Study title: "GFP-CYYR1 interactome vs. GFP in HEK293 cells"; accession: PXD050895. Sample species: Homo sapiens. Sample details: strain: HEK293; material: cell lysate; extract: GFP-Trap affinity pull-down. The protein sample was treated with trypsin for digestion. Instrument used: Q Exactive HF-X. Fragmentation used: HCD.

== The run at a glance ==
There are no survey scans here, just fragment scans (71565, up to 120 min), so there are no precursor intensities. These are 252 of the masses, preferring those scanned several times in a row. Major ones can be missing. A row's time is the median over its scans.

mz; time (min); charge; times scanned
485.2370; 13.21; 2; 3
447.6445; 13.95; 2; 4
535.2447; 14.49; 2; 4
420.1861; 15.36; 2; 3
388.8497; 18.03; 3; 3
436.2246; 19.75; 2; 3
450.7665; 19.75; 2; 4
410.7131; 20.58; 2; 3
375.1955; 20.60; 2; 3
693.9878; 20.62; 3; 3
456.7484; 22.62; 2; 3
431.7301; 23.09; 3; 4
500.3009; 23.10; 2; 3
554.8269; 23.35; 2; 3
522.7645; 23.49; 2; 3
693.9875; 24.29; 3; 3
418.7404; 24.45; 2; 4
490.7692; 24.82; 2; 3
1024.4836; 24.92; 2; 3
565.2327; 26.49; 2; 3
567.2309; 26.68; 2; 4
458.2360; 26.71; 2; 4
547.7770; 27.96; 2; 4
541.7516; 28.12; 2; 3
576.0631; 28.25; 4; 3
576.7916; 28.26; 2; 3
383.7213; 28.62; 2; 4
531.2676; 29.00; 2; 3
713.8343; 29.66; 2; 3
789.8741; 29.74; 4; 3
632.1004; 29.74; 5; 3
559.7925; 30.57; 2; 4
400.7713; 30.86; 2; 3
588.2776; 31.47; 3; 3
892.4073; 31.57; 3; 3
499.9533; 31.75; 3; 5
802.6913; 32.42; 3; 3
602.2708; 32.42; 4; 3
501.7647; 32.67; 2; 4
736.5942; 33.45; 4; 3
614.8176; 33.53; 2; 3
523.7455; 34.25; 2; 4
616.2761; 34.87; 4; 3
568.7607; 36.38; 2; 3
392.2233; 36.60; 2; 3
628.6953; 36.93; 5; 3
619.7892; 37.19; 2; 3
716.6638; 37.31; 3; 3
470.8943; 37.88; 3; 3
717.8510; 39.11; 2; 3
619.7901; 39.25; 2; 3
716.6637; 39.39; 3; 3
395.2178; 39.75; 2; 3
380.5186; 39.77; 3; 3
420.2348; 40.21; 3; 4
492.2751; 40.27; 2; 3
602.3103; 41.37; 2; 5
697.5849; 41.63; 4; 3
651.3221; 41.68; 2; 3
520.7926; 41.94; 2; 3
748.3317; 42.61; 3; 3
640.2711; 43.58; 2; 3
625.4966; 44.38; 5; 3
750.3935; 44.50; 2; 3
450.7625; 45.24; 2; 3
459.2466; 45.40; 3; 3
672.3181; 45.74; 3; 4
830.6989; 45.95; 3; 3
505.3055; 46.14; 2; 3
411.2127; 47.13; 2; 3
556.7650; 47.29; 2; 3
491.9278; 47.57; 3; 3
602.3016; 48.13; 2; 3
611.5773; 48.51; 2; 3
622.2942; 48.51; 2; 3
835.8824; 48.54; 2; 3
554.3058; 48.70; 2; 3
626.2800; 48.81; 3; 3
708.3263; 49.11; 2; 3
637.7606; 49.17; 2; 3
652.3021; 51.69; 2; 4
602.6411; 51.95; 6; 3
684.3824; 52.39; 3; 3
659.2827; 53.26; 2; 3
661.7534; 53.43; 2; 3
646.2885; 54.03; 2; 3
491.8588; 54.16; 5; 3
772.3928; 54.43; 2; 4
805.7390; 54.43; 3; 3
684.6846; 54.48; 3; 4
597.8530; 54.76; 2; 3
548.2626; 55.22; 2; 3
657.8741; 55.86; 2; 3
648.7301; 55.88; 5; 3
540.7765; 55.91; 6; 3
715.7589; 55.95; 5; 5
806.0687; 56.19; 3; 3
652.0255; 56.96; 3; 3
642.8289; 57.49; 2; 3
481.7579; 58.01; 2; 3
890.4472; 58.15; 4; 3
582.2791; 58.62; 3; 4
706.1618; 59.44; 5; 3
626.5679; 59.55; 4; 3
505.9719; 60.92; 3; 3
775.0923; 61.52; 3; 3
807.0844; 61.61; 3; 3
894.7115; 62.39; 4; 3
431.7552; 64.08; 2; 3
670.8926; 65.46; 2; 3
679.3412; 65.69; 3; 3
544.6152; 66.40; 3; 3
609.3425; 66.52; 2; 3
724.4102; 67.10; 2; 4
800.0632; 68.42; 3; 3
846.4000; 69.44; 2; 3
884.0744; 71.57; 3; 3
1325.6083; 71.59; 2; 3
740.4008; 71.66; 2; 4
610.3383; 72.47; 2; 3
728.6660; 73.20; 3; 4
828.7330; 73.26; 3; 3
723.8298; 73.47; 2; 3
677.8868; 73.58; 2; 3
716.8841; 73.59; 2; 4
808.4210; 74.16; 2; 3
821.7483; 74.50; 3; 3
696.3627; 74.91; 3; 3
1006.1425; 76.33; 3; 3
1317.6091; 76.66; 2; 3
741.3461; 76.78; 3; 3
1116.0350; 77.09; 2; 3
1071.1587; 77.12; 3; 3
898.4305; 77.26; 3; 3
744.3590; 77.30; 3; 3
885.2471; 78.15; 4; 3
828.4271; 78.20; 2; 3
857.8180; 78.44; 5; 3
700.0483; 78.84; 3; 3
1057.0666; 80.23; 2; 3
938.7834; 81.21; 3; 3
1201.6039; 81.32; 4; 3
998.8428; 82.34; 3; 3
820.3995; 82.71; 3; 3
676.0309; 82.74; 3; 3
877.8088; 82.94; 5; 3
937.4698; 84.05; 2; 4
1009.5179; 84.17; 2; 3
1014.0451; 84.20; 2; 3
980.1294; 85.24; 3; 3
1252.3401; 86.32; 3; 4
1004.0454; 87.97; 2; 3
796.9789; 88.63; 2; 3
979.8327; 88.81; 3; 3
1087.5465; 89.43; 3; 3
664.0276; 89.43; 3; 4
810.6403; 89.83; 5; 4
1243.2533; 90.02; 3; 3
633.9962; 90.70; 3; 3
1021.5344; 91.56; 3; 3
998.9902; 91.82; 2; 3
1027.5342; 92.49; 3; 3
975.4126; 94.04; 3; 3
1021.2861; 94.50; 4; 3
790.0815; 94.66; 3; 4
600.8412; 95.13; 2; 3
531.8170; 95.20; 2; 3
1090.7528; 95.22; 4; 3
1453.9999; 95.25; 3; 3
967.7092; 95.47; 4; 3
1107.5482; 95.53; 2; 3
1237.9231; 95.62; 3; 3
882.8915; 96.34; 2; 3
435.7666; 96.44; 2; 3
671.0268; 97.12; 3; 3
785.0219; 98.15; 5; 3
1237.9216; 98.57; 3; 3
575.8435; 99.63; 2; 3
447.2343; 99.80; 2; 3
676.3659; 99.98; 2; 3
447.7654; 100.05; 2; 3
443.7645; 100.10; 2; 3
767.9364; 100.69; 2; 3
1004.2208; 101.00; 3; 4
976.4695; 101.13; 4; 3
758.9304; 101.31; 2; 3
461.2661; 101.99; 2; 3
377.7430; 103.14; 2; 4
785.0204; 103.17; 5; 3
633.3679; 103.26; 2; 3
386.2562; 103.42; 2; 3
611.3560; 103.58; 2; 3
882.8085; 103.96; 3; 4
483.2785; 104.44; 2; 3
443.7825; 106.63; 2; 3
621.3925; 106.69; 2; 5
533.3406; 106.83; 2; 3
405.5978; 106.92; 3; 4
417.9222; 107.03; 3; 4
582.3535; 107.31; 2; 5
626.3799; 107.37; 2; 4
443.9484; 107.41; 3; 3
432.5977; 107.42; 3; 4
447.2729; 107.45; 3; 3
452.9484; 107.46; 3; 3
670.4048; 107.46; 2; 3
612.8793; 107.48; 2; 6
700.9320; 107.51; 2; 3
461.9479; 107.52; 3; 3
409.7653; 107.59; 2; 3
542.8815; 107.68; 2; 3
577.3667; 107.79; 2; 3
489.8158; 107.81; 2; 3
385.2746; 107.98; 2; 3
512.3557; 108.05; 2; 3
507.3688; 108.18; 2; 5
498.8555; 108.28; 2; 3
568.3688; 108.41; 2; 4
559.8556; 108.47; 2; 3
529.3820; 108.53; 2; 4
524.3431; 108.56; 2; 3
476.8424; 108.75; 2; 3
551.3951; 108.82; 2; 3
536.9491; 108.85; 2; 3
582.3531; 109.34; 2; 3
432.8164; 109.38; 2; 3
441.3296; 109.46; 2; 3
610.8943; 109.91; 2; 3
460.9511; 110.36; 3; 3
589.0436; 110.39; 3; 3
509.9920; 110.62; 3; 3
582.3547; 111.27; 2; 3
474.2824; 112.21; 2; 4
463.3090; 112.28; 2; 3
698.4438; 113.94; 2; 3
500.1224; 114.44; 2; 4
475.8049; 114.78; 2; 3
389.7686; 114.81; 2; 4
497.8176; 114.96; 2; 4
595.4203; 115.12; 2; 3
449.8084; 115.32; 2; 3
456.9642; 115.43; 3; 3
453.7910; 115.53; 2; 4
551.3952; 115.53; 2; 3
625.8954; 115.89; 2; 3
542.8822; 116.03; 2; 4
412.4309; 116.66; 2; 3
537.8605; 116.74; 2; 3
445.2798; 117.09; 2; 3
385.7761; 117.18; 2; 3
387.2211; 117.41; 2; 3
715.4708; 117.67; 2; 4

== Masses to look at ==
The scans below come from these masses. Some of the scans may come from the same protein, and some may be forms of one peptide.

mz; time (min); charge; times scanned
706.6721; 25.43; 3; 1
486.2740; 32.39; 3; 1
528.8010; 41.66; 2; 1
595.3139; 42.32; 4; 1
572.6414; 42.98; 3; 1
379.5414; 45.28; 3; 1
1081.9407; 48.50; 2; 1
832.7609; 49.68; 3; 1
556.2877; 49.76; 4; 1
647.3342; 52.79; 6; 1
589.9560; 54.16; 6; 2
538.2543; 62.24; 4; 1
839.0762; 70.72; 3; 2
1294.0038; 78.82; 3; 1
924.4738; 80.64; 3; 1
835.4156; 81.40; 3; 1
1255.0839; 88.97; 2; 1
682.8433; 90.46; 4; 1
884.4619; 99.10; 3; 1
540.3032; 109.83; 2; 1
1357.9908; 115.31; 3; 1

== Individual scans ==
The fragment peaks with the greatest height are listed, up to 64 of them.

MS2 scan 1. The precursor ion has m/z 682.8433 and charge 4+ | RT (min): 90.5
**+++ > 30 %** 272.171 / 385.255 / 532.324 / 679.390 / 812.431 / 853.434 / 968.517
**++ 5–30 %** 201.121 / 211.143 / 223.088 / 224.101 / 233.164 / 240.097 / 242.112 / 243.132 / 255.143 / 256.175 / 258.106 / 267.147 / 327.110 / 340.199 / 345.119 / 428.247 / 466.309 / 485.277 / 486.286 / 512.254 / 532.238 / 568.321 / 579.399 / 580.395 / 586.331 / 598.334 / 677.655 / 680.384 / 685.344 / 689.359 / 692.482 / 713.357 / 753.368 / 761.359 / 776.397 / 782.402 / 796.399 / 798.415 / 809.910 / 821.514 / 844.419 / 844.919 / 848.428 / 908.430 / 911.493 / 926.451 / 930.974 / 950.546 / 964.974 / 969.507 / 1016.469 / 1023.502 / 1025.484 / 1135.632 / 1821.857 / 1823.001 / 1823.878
First choice: IGKEQELFFFHELSPGSCFFLPR (confident)
Protein: Threonine--tRNA ligase, mitochondrial (TARS2, Q9BW92)
Annotation: 272.171 [y2], 385.255 [y3], 532.324 [y4], 679.390 [y5], 340.199 [y5(2+)], 782.402 [y6], 926.451 [y8], 1023.502 [y9], 512.254 [y9(2+)], 428.247 [b4], 685.344 [b6], 753.368 [b12(2+)], 809.910 [b13(2+)], 853.434 [b14(2+)], 1025.484 [b18(2+)], 255.143 [y2-NH3], 908.430 [y8-H2O], 844.419 [b14-H2O(2+)], 844.919 [b14-NH3(2+)], 964.974 [b17-H2O(2+)], 1016.469 [b18-H2O(2+)], 201.121 [internal-LS], 211.143 [internal-LP], 224.101 [internal-SPG-H2O], 240.097 [internal-EQ-H2O], 242.112 [internal-SPG], 243.132 [internal-EL], 258.106 [internal-EQ], 345.119 [internal-PGSC]

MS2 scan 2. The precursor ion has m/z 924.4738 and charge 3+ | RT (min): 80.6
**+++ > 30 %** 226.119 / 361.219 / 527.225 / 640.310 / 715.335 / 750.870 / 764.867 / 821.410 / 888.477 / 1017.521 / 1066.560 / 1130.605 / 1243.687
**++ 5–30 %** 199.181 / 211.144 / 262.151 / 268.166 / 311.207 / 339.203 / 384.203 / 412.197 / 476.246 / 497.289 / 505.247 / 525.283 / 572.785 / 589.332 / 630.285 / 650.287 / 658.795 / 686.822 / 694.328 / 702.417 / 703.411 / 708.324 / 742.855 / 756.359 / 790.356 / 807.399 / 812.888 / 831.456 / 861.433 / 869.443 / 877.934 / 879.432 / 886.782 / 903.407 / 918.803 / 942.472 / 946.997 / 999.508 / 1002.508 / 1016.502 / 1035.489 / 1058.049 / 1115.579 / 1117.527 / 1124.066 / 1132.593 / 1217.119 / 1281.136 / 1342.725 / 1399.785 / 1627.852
First choice: LPGAWDPAAHQGGNGVLLEGELIDVSR (confident)
Protein: Arpin (ARPIN, Q7Z6K5)
Annotation: 262.151 [y2], 361.219 [y3], 476.246 [y4], 589.332 [y5], 702.417 [y6], 831.456 [y7], 888.477 [y8], 1017.521 [y9], 1130.605 [y10], 1243.687 [y11], 1399.785 [y13], 1627.852 [y16], 946.997 [y18(2+)], 1066.560 [y21(2+)], 1124.066 [y22(2+)], 1217.119 [y23(2+)], 1281.136 [y25(2+)], 886.782 [y26(3+)], 211.144 [b2], 268.166 [b3], 339.203 [b4], 525.283 [b5], 640.310 [b6], 879.432 [b9], 1016.502 [b10], 572.785 [b11(2+)], 686.822 [b14(2+)], 715.335 [b15(2+)], 764.867 [b16(2+)], 821.410 [b17(2+)], 942.472 [b19(2+)], 999.508 [y9-H2O], 1058.049 [y21-NH3(2+)], 861.433 [b9-H2O], 756.359 [b16-NH3(2+)], 812.888 [b17-NH3(2+)], 869.443 [b18-NH3(2+)], 311.207 [a4], 497.289 [a5], 918.803 [parent-NH3(3+)], 226.119 [internal-PGA], 412.197 [internal-PGAW], 527.225 [internal-PGAWD]

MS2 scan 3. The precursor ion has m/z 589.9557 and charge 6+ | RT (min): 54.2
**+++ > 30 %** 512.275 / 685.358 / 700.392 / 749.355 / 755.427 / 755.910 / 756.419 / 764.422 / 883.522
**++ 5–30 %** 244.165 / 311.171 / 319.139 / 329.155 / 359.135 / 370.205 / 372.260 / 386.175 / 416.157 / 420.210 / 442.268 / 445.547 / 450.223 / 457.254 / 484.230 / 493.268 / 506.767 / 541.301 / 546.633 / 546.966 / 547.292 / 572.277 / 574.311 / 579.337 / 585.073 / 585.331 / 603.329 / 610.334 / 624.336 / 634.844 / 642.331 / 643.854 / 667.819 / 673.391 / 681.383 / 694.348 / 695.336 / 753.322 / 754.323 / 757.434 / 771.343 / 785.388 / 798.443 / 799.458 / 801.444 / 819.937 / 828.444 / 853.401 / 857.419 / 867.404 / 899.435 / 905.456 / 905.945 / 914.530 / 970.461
First choice: PFSNSHNALKLRFPAEDEFPDLSAHNNHMAK (tentative)
Protein: Creatine kinase B-type (CKB, P12277), if the peptide is right
Annotation: 667.819 [y12(2+)], 445.547 [y12(3+)], 905.456 [b16(2+)], 642.331 [b17(3+)]

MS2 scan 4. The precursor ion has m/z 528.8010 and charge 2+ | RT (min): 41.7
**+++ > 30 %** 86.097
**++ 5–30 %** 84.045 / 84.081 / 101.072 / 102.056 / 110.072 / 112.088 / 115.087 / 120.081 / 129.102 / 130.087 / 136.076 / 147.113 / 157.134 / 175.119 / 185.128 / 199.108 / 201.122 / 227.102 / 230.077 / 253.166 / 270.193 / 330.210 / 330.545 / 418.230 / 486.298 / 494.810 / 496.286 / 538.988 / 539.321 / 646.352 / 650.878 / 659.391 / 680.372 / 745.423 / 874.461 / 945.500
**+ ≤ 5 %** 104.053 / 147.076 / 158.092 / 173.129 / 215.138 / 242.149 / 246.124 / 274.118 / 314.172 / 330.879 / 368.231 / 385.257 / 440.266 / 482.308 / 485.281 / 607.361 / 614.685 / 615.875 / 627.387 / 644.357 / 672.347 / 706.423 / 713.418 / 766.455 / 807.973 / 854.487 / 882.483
First choice: SWRELPLR (confident)
Protein: Threonine--tRNA ligase, mitochondrial (TARS2, Q9BW92) (or a close relative)
Annotation: 175.119 [y1], 385.257 [y3], 627.387 [y5], 485.281 [y7(2+)], 274.118 [b2], 672.347 [b5], 882.483 [b7], 158.092 [y1-NH3], 270.193 [y2-H2O], 368.231 [y3-NH3], 766.455 [y6-NH3], 246.124 [a2], 854.487 [a7], 496.286 [internal-RELP], 84.045 [imm E-H2O], 86.097 [imm L/I], 102.056 [imm E], 112.088 [imm R-NH3]
Probable co-eluting peptide: IAEVDASVVR, 2+, precursor 529.80. Ions: 185.128 [b2], 314.172 [b3], 646.352 [y6], 745.423 [y7], 874.461 [y8], 945.500 [y9]

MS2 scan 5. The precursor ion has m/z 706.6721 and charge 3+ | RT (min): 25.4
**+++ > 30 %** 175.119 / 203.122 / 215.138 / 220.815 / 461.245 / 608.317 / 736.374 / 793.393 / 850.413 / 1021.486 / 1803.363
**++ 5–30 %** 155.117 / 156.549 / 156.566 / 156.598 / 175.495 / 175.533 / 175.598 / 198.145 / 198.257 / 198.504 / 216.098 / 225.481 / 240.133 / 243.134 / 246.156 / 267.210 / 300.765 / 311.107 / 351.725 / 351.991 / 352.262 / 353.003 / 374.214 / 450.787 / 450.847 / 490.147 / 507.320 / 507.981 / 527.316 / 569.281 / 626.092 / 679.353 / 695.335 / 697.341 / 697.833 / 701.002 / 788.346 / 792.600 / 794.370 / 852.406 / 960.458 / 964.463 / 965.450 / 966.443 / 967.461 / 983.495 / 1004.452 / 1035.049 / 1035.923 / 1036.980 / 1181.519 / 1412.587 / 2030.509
First choice: IEKGVGGNNGGNGNGGGAFSQAR (confident)
Protein: Transcription factor Sp1 (SP1, P08047)
Annotation: 175.119 [y1], 246.156 [y2], 374.214 [y3], 461.245 [y4], 608.317 [y5], 679.353 [y6], 736.374 [y7], 793.393 [y8], 850.413 [y9], 964.463 [y10], 1021.486 [y11], 243.134 [b2], 527.316 [b5], 983.495 [b11], 1004.452 [y11-NH3], 215.138 [a2], 701.002 [parent-NH3(3+)], 216.098 [internal-SQ]

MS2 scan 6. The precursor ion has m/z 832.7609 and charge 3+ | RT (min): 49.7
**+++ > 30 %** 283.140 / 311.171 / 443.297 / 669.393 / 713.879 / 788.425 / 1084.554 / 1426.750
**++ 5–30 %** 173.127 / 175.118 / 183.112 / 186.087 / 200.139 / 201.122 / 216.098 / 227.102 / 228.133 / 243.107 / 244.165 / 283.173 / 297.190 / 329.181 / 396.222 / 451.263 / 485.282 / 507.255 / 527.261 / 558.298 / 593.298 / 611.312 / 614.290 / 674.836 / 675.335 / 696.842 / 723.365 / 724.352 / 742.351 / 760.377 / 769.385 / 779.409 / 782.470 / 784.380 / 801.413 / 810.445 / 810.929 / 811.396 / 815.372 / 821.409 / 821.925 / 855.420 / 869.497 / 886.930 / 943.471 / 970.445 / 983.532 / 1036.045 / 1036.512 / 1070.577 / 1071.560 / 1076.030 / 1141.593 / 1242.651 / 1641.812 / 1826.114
First choice: LSQPGQLMSQPSTASNSLPEPAKK (confident)
Protein: Inhibitor of nuclear factor kappa-B kinase subunit beta (IKBKB, O14920)
Annotation: 443.297 [y4], 669.393 [y6], 782.470 [y7], 869.497 [y8], 1070.577 [y10], 1242.651 [y12], 1426.750 [y14], 713.879 [y14(2+)], 1641.812 [y16], 886.930 [y17(2+)], 943.471 [y18(2+)], 1036.045 [y20(2+)], 1084.554 [y21(2+)], 723.365 [y21(3+)], 201.122 [b2], 329.181 [b3], 611.312 [b6], 769.385 [y15-NH3(2+)], 1076.030 [y21-NH3(2+)], 183.112 [b2-H2O], 311.171 [b3-H2O], 593.298 [b6-H2O], 173.127 [a2], 186.087 [internal-GQ], 200.139 [internal-AK], 216.098 [internal-SQ], 227.102 [internal-PE], 283.140 [internal-QPG], 297.190 [internal-PAK], 396.222 [internal-PGQL], 527.261 [internal-PGQLM], 614.290 [internal-PGQLMS]

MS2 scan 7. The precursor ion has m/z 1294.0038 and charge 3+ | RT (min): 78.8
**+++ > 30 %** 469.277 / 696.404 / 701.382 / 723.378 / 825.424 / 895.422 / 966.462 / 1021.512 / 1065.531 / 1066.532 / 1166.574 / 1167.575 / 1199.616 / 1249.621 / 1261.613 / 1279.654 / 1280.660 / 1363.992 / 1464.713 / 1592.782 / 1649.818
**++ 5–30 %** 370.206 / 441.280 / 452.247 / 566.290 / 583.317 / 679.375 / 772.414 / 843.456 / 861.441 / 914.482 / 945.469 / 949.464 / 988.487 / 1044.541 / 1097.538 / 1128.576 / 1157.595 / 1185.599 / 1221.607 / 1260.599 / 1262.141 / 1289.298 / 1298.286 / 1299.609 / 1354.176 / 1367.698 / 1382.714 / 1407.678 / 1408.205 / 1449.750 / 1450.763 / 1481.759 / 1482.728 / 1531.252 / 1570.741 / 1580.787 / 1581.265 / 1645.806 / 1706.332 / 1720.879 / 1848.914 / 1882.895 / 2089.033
First choice: none found

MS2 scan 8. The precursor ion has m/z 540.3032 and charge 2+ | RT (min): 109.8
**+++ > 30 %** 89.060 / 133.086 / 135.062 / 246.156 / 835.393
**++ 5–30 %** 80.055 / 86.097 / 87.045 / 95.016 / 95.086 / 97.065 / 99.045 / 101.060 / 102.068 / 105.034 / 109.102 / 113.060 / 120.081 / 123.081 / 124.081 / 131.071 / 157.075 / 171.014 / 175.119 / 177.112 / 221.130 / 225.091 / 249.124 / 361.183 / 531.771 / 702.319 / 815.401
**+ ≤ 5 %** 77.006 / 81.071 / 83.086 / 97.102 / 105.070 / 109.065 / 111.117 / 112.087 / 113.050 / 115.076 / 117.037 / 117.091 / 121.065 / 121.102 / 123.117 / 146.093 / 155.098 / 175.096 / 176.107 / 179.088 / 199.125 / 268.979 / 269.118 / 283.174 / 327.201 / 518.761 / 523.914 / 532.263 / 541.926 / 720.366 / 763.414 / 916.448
First choice: not identified

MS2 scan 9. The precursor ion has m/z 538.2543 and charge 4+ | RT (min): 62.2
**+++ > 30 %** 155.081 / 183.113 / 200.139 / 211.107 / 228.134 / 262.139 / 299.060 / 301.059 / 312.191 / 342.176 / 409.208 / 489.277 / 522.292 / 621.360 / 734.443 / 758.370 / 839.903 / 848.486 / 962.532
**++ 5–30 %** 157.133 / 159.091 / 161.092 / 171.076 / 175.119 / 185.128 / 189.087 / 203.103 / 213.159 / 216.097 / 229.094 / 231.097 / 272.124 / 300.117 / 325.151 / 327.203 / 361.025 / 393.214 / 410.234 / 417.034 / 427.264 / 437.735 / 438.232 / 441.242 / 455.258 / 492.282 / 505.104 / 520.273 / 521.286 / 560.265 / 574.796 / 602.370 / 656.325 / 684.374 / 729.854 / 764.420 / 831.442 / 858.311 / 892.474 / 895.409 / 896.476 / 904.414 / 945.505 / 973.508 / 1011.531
First choice: GPSTEYGFYHDFFLGKER (confident)
Protein: Threonine--tRNA ligase, mitochondrial (TARS2, Q9BW92)
Annotation: 175.119 [y1], 489.277 [y4], 602.370 [y5], 1011.531 [y8], 574.796 [y9(2+)], 656.325 [y10(2+)], 729.854 [y11(2+)], 758.370 [y12(2+)], 839.903 [y13(2+)], 560.265 [y13(3+)], 904.414 [y14(2+)], 155.081 [b2], 895.409 [y14-H2O(2+)], 325.151 [b4-H2O]
Probable co-eluting peptide: LNNLVLFDK, 2+, precursor 538.31. Ions: 228.134 [b2], 262.139 [y2], 342.176 [b3], 409.208 [y3], 455.258 [b4], 522.292 [y4], 621.360 [y5], 734.443 [y6], 848.486 [y7], 962.532 [y8]

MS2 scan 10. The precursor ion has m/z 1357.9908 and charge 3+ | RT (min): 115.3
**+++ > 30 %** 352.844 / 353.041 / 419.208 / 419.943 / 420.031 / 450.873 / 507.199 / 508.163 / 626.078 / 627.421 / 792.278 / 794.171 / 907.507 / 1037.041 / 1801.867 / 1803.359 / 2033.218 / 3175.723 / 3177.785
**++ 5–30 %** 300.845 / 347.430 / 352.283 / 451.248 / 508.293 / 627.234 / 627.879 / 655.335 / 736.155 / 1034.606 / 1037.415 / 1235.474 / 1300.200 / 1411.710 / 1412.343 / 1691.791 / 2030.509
First choice: unidentified

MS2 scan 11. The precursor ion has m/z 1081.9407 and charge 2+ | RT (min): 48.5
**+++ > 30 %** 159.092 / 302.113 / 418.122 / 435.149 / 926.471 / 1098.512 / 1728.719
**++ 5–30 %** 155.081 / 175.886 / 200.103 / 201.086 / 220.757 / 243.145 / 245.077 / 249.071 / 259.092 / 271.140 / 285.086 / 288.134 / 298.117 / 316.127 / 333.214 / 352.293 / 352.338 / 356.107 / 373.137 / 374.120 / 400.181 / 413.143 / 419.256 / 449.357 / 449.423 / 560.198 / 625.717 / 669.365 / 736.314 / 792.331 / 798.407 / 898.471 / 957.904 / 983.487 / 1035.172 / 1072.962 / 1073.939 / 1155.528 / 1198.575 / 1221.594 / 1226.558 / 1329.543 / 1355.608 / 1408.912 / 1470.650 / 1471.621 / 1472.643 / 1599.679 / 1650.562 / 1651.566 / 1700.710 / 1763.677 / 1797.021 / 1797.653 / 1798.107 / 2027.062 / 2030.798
First choice: GAAAEIREQGDGAEDEEWDD (confident)
Protein: Arpin (ARPIN, Q7Z6K5)
Annotation: 249.071 [y2], 435.149 [y3], 1763.677 [y15], 200.103 [b3], 271.140 [b4], 400.181 [b5], 669.365 [b7], 798.407 [b8], 926.471 [b9], 983.487 [b10], 1098.512 [b11], 1155.528 [b12], 1226.558 [b13], 1355.608 [b14], 1470.650 [b15], 1599.679 [b16], 1728.719 [b17], 957.904 [b18(2+)], 243.145 [a4], 898.471 [a9], 1198.575 [a13], 201.086 [internal-AE], 245.077 [internal-ED], 259.092 [internal-EE], 288.134 [internal-EW-CO], 298.117 [internal-EW-H2O], 302.113 [internal-WD], 316.127 [internal-EW], 356.107 [internal-EDE-H2O], 373.137 [internal-DGAE], 374.120 [internal-EDE], 560.198 [internal-DEEW], 159.092 [imm W]

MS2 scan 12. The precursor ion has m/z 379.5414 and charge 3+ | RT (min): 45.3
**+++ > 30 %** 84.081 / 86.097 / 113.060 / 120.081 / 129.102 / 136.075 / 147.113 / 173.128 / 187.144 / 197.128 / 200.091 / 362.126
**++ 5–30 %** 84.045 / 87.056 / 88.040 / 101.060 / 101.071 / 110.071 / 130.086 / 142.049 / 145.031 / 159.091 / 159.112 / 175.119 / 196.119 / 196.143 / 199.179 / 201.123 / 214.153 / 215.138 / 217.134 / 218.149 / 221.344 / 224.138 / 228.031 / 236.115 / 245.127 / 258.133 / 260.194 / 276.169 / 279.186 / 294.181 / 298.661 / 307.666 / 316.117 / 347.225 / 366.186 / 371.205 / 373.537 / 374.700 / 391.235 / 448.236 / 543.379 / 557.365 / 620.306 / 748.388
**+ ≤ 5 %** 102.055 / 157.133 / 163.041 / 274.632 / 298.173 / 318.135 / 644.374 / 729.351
First choice: QLFKDNPFK (confident)
Protein: Threonine--tRNA ligase, mitochondrial (TARS2, Q9BW92)
Annotation: 147.113 [y1], 294.181 [y2], 391.235 [y3], 196.119 [y3(2+)], 620.306 [y5], 748.388 [y6], 374.700 [y6(2+)], 448.236 [y7(2+)], 129.102 [y1-H2O], 130.086 [y1-NH3], 276.169 [y2-H2O], 366.186 [y6-NH3(2+)], 224.138 [b2-H2O], 371.205 [b3-H2O], 307.666 [b5-H2O(2+)], 729.351 [b6-NH3], 101.071 [a1], 214.153 [a2], 373.537 [parent-H2O(3+)], 84.045 [imm Q-NH3], 84.081 [imm K-NH3], 86.097 [imm L/I], 87.056 [imm N], 88.040 [imm D], 120.081 [imm F]

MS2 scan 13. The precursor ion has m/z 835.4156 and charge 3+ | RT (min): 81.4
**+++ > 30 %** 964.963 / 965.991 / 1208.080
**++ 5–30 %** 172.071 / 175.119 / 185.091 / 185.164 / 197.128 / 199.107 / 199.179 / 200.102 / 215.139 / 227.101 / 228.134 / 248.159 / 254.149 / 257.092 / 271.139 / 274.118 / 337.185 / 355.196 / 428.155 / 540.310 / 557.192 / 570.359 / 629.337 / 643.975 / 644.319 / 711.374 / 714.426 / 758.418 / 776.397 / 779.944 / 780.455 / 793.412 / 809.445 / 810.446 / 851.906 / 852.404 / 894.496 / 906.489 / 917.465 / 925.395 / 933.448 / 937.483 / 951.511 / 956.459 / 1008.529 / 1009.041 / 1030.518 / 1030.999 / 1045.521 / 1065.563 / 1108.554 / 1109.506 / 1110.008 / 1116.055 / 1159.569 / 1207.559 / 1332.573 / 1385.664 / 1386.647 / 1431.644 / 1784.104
First choice: WSGNEPTDEFSDLPLRVAEITK (fairly confident)
Protein: DISP complex protein LRCH3 (LRCH3, Q96II8)
Annotation: 248.159 [y2], 570.359 [y10(2+)], 809.445 [y14(2+)], 917.465 [y16(2+)], 965.991 [y17(2+)], 1030.518 [y18(2+)], 1116.055 [y20(2+)], 1159.569 [y21(2+)], 274.118 [b2], 428.155 [b4-NH3], 557.192 [b5-NH3]

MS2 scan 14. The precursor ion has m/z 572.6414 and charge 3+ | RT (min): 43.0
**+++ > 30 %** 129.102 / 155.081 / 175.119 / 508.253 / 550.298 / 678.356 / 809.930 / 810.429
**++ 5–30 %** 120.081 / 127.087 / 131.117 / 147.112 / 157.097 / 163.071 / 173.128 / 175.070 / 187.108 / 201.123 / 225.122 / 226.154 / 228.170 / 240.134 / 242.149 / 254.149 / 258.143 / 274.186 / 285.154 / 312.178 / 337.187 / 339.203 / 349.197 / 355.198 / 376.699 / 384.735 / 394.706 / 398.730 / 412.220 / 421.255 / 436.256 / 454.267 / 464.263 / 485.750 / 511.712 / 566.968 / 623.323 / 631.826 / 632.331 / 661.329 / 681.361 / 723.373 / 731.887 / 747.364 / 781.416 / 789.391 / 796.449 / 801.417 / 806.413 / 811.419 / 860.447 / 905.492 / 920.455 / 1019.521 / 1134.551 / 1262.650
First choice: PGVTVKDVNQQEFVR (confident)
Protein: Small ribosomal subunit protein eS19 (RPS19, P39019)
Annotation: 175.119 [y1], 274.186 [y2], 421.255 [y3], 550.298 [y4], 678.356 [y5], 806.413 [y6], 920.455 [y7], 1019.521 [y8], 1134.551 [y9], 1262.650 [y10], 631.826 [y10(2+)], 681.361 [y11(2+)], 731.887 [y12(2+)], 781.416 [y13(2+)], 809.930 [y14(2+)], 155.081 [b2], 254.149 [b3], 355.198 [b4], 454.267 [b5], 349.197 [b7(2+)], 796.449 [b8], 398.730 [b8(2+)], 661.329 [y5-NH3], 789.391 [y6-NH3], 394.706 [y6-H2O(2+)], 723.373 [y12-NH3(2+)], 801.417 [y14-NH3(2+)], 337.187 [b4-H2O], 436.256 [b5-H2O], 127.087 [a2], 226.154 [a3], 566.968 [parent-NH3(3+)], 129.102 [internal-GV-CO], 157.097 [internal-GV], 173.128 [internal-VT-CO], 201.123 [internal-VT], 228.170 [internal-VK], 240.134 [internal-GVT-H2O], 258.143 [internal-GVT], 120.081 [imm F], 632.331 [y10(2+) M+1], 810.429 [y14(2+) M+1]

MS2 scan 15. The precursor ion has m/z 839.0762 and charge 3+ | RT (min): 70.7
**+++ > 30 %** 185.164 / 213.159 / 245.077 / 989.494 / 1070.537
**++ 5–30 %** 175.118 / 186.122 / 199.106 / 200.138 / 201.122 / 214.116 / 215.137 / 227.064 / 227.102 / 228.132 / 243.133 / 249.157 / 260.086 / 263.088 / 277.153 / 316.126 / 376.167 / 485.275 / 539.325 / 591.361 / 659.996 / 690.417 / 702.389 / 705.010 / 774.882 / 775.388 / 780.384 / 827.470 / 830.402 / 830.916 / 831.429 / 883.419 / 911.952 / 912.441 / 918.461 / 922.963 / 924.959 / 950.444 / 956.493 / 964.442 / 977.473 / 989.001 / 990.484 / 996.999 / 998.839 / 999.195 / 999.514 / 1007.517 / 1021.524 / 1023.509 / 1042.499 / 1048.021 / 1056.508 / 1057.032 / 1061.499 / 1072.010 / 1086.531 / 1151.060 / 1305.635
First choice: VLLQHVHEGYEKDLWEYIED (fairly confident)
Protein: E3 ubiquitin-protein ligase ARIH1 (ARIH1, Q9Y4X5)
Annotation: 263.088 [y2], 376.167 [y3], 213.159 [b2], 591.361 [b5], 690.417 [b6], 1305.635 [b11], 774.882 [b13(2+)], 831.429 [b14(2+)], 989.001 [b16(2+)], 1070.537 [b17(2+)], 245.077 [y2-H2O], 185.164 [a2], 775.388 [b13(2+) M+1], 989.494 [b16(2+) M+1]

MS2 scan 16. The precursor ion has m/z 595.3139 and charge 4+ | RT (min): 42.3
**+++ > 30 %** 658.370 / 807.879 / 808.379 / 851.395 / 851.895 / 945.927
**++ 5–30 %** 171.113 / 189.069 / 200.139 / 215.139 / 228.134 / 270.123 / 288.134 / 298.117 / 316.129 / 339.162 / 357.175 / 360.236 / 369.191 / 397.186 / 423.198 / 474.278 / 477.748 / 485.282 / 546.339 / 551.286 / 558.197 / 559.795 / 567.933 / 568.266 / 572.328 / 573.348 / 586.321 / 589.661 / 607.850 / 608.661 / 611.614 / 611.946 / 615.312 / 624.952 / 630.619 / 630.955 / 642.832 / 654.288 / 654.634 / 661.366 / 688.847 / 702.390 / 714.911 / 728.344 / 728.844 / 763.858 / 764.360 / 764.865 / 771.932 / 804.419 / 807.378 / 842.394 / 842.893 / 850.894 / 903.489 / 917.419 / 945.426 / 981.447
First choice: RAQLAHYNFQFVVGQKEQSK (fairly confident)
Protein: Threonine--tRNA ligase, mitochondrial (TARS2, Q9BW92)
Annotation: 804.419 [y7], 903.489 [y8], 477.748 [b8(2+)], 551.286 [b9(2+)], 615.312 [b10(2+)], 688.847 [b11(2+)]
Probable co-eluting peptide: ELNITAAKEIEVGGGRK, 3+, precursor 595.67. Ions: 357.175 [b3], 360.236 [y3], 474.278 [y5], 573.348 [y6], 702.390 [y7]

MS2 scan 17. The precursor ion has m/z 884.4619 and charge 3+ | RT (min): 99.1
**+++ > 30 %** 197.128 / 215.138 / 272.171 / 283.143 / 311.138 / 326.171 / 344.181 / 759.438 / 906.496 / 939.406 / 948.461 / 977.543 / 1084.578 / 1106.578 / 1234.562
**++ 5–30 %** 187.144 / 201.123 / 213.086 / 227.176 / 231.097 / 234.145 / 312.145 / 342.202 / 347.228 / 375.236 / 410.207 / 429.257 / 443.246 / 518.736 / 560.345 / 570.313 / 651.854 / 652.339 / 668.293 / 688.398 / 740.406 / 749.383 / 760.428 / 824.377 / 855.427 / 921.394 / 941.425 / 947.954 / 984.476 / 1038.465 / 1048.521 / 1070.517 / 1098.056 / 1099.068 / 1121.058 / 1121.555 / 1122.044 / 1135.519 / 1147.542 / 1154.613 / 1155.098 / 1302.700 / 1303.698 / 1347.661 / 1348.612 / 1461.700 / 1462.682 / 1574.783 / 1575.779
First choice: LTEIVSLPSHLNISYEDFFSALR (confident)
Protein: Dehydrodolichyl diphosphate synthase complex subunit NUS1 (NUS1, Q96E22)
Annotation: 740.406 [y6], 855.427 [y7], 984.476 [y8], 1147.542 [y9], 1234.562 [y10], 1347.661 [y11], 1461.700 [y12], 1574.783 [y13], 948.461 [y16(2+)], 1048.521 [y18(2+)], 1098.056 [y19(2+)], 1154.613 [y20(2+)], 215.138 [b2], 344.181 [b3], 197.128 [b2-H2O], 326.171 [b3-H2O], 187.144 [a2], 342.202 [internal-EIV], 443.246 [internal-TEIV], 1575.779 [y13 M+1]
Probable co-eluting peptide: FYVPPTQEDGVDPVEAFAQNVLSK, 3+, precursor 884.10. Ions: 234.145 [y2], 311.138 [b2], 347.228 [y3], 410.207 [b3], 688.398 [y6], 759.438 [y7], 906.496 [y8], 977.543 [y9], 1106.578 [y10], 1302.700 [y12]

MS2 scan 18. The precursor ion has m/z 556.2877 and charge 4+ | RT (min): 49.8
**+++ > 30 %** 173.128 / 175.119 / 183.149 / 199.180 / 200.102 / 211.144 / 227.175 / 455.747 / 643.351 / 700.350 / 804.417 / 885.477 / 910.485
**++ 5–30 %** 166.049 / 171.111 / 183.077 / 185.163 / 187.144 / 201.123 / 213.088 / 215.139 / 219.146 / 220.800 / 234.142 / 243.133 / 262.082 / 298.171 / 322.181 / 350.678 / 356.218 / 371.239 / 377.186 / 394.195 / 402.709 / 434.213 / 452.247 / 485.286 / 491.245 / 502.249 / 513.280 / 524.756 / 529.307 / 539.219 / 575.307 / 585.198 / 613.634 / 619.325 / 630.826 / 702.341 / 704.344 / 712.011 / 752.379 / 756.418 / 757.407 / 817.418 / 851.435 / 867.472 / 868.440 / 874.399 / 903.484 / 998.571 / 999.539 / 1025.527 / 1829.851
First choice: AQLAHYNFQFVVGQKEQSK (fairly confident)
Protein: Threonine--tRNA ligase, mitochondrial (TARS2, Q9BW92)
Annotation: 234.142 [y2], 491.245 [y4], 804.417 [y7], 402.709 [y7(2+)], 903.484 [y8], 452.247 [y8(2+)], 575.307 [y10(2+)], 851.435 [y14(2+)], 613.634 [y15(3+)], 200.102 [b2], 394.195 [y7-NH3(2+)], 885.477 [y8-H2O], 630.826 [y11-NH3(2+)], 183.077 [b2-NH3]

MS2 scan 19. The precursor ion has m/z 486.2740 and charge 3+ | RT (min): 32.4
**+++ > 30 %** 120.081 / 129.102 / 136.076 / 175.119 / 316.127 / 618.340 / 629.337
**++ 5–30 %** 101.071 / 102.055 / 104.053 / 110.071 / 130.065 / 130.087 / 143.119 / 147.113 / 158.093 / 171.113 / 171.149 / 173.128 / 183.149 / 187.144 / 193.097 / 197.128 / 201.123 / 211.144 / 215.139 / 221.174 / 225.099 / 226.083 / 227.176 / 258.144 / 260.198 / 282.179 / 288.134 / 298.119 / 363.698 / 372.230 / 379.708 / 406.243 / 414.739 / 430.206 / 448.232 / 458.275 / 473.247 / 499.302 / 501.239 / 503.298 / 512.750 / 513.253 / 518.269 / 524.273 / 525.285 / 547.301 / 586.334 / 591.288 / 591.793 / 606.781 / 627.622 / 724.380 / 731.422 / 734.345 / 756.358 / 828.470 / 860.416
First choice: GRSEAKPLAVCLGR (confident)
Protein: Threonylcarbamoyl-AMP synthase (YRDC, Q86U90)
Annotation: 175.119 [y1], 448.232 [y4], 547.301 [y5], 618.340 [y6], 731.422 [y7], 828.470 [y8], 414.739 [y8(2+)], 430.206 [b4], 501.239 [b5], 629.337 [b6], 363.698 [b7(2+)], 158.093 [y1-NH3], 473.247 [a5], 282.179 [internal-PLA], 102.055 [imm E]

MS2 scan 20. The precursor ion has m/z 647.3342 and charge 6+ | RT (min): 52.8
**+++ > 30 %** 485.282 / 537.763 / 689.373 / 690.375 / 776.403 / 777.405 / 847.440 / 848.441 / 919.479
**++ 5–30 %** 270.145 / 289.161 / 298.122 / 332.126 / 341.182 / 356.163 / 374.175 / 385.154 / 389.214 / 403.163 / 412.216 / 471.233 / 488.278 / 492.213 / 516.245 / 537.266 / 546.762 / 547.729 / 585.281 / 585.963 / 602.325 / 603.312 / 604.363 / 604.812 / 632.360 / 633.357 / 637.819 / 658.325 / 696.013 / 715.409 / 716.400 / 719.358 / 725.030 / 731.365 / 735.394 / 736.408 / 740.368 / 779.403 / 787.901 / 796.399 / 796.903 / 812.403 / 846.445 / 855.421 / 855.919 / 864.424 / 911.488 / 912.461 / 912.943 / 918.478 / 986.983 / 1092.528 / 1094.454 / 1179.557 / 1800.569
First choice: YLHQNRVPAEPSSLLSLSASHNQLSHTDLELHQR isolated at M+1 (fairly confident)
Protein: DISP complex protein LRCH3 (LRCH3, Q96II8)
Annotation: 864.424 [y14(2+)], 986.983 [y17(2+)], 658.325 [y17(3+)], 696.013 [y18(3+)], 725.030 [y19(3+)], 812.403 [b6], 911.488 [b7], 604.812 [b10(2+)], 740.368 [b13(2+)], 796.903 [b14(2+)], 855.421 [y14-H2O(2+)], 855.919 [y14-NH3(2+)], 731.365 [b13-H2O(2+)], 787.901 [b14-H2O(2+)], 776.403 [parent(5+)]

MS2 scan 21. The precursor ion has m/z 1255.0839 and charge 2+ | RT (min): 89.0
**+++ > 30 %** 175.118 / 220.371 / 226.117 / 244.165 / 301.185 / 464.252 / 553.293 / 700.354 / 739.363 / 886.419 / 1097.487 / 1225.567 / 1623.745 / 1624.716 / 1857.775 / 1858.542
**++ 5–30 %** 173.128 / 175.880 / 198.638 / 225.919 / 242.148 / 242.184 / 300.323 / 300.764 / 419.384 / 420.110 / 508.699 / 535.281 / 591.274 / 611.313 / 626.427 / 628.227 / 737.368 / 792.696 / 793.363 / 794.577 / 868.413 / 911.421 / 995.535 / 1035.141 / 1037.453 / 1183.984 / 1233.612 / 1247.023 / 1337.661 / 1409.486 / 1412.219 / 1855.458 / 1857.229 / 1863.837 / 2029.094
First choice: [Gln->pyro-Glu]-QALKEFGEPWDLNSGDGAFYGPK (fairly confident)
Protein: Threonine--tRNA ligase, mitochondrial (TARS2, Q9BW92)
Annotation: 244.165 [y2], 301.185 [y3], 464.252 [y4], 611.313 [y5], 739.363 [y7], 911.421 [y9], 1225.567 [y12], 1623.745 [y15], 553.293 [b5], 700.354 [b6], 886.419 [b8], 535.281 [b5-H2O], 868.413 [b8-H2O]

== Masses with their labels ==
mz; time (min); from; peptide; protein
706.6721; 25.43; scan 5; IEKGVGGNNGGNGNGGGAFSQAR; SP1
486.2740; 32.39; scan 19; GRSEAKPLAVCLGR; YRDC
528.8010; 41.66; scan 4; SWRELPLR; TARS2 (or a close relative)
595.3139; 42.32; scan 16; RAQLAHYNFQFVVGQKEQSK; TARS2
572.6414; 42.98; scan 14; PGVTVKDVNQQEFVR; RPS19
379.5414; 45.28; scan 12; QLFKDNPFK; TARS2
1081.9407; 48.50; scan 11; GAAAEIREQGDGAEDEEWDD; ARPIN
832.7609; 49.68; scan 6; LSQPGQLMSQPSTASNSLPEPAKK; IKBKB
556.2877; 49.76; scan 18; AQLAHYNFQFVVGQKEQSK; TARS2
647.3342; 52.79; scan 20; YLHQNRVPAEPSSLLSLSASHNQLSHTDLELHQR isolated at M+1; LRCH3
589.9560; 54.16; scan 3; PFSNSHNALKLRFPAEDEFPDLSAHNNHMAK (uncertain); CKB, if the peptide is right
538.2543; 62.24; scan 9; GPSTEYGFYHDFFLGKER; TARS2
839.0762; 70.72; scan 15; VLLQHVHEGYEKDLWEYIED; ARIH1
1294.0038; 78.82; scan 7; unknown; -
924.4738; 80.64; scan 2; LPGAWDPAAHQGGNGVLLEGELIDVSR; ARPIN
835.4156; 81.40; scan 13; WSGNEPTDEFSDLPLRVAEITK; LRCH3
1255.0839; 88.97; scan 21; [Gln->pyro-Glu]-QALKEFGEPWDLNSGDGAFYGPK; TARS2
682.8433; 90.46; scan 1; IGKEQELFFFHELSPGSCFFLPR; TARS2
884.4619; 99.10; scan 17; LTEIVSLPSHLNISYEDFFSALR; NUS1
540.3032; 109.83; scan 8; unknown; -
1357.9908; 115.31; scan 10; unknown; -

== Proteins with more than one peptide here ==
- Scans 1, 4, 9, 12, 16, 18 and 21: 7 peptides of Threonine--tRNA ligase, mitochondrial (TARS2, Q9BW92). These scans cover residues 154-171, 207-215, 305-327, 422-429, 517-539 and 659-678 of its 718 residues. 1 of the peptides could also come from a close relative.
- Scans 2 and 11: 2 peptides of Arpin (ARPIN, Q7Z6K5). These scans cover residues 20-46 and 207-226 of its 226 residues.
- Scans 13 and 20: 2 peptides of DISP complex protein LRCH3 (LRCH3, Q96II8). These scans cover residues 323-344 and 438-471 of its 777 residues.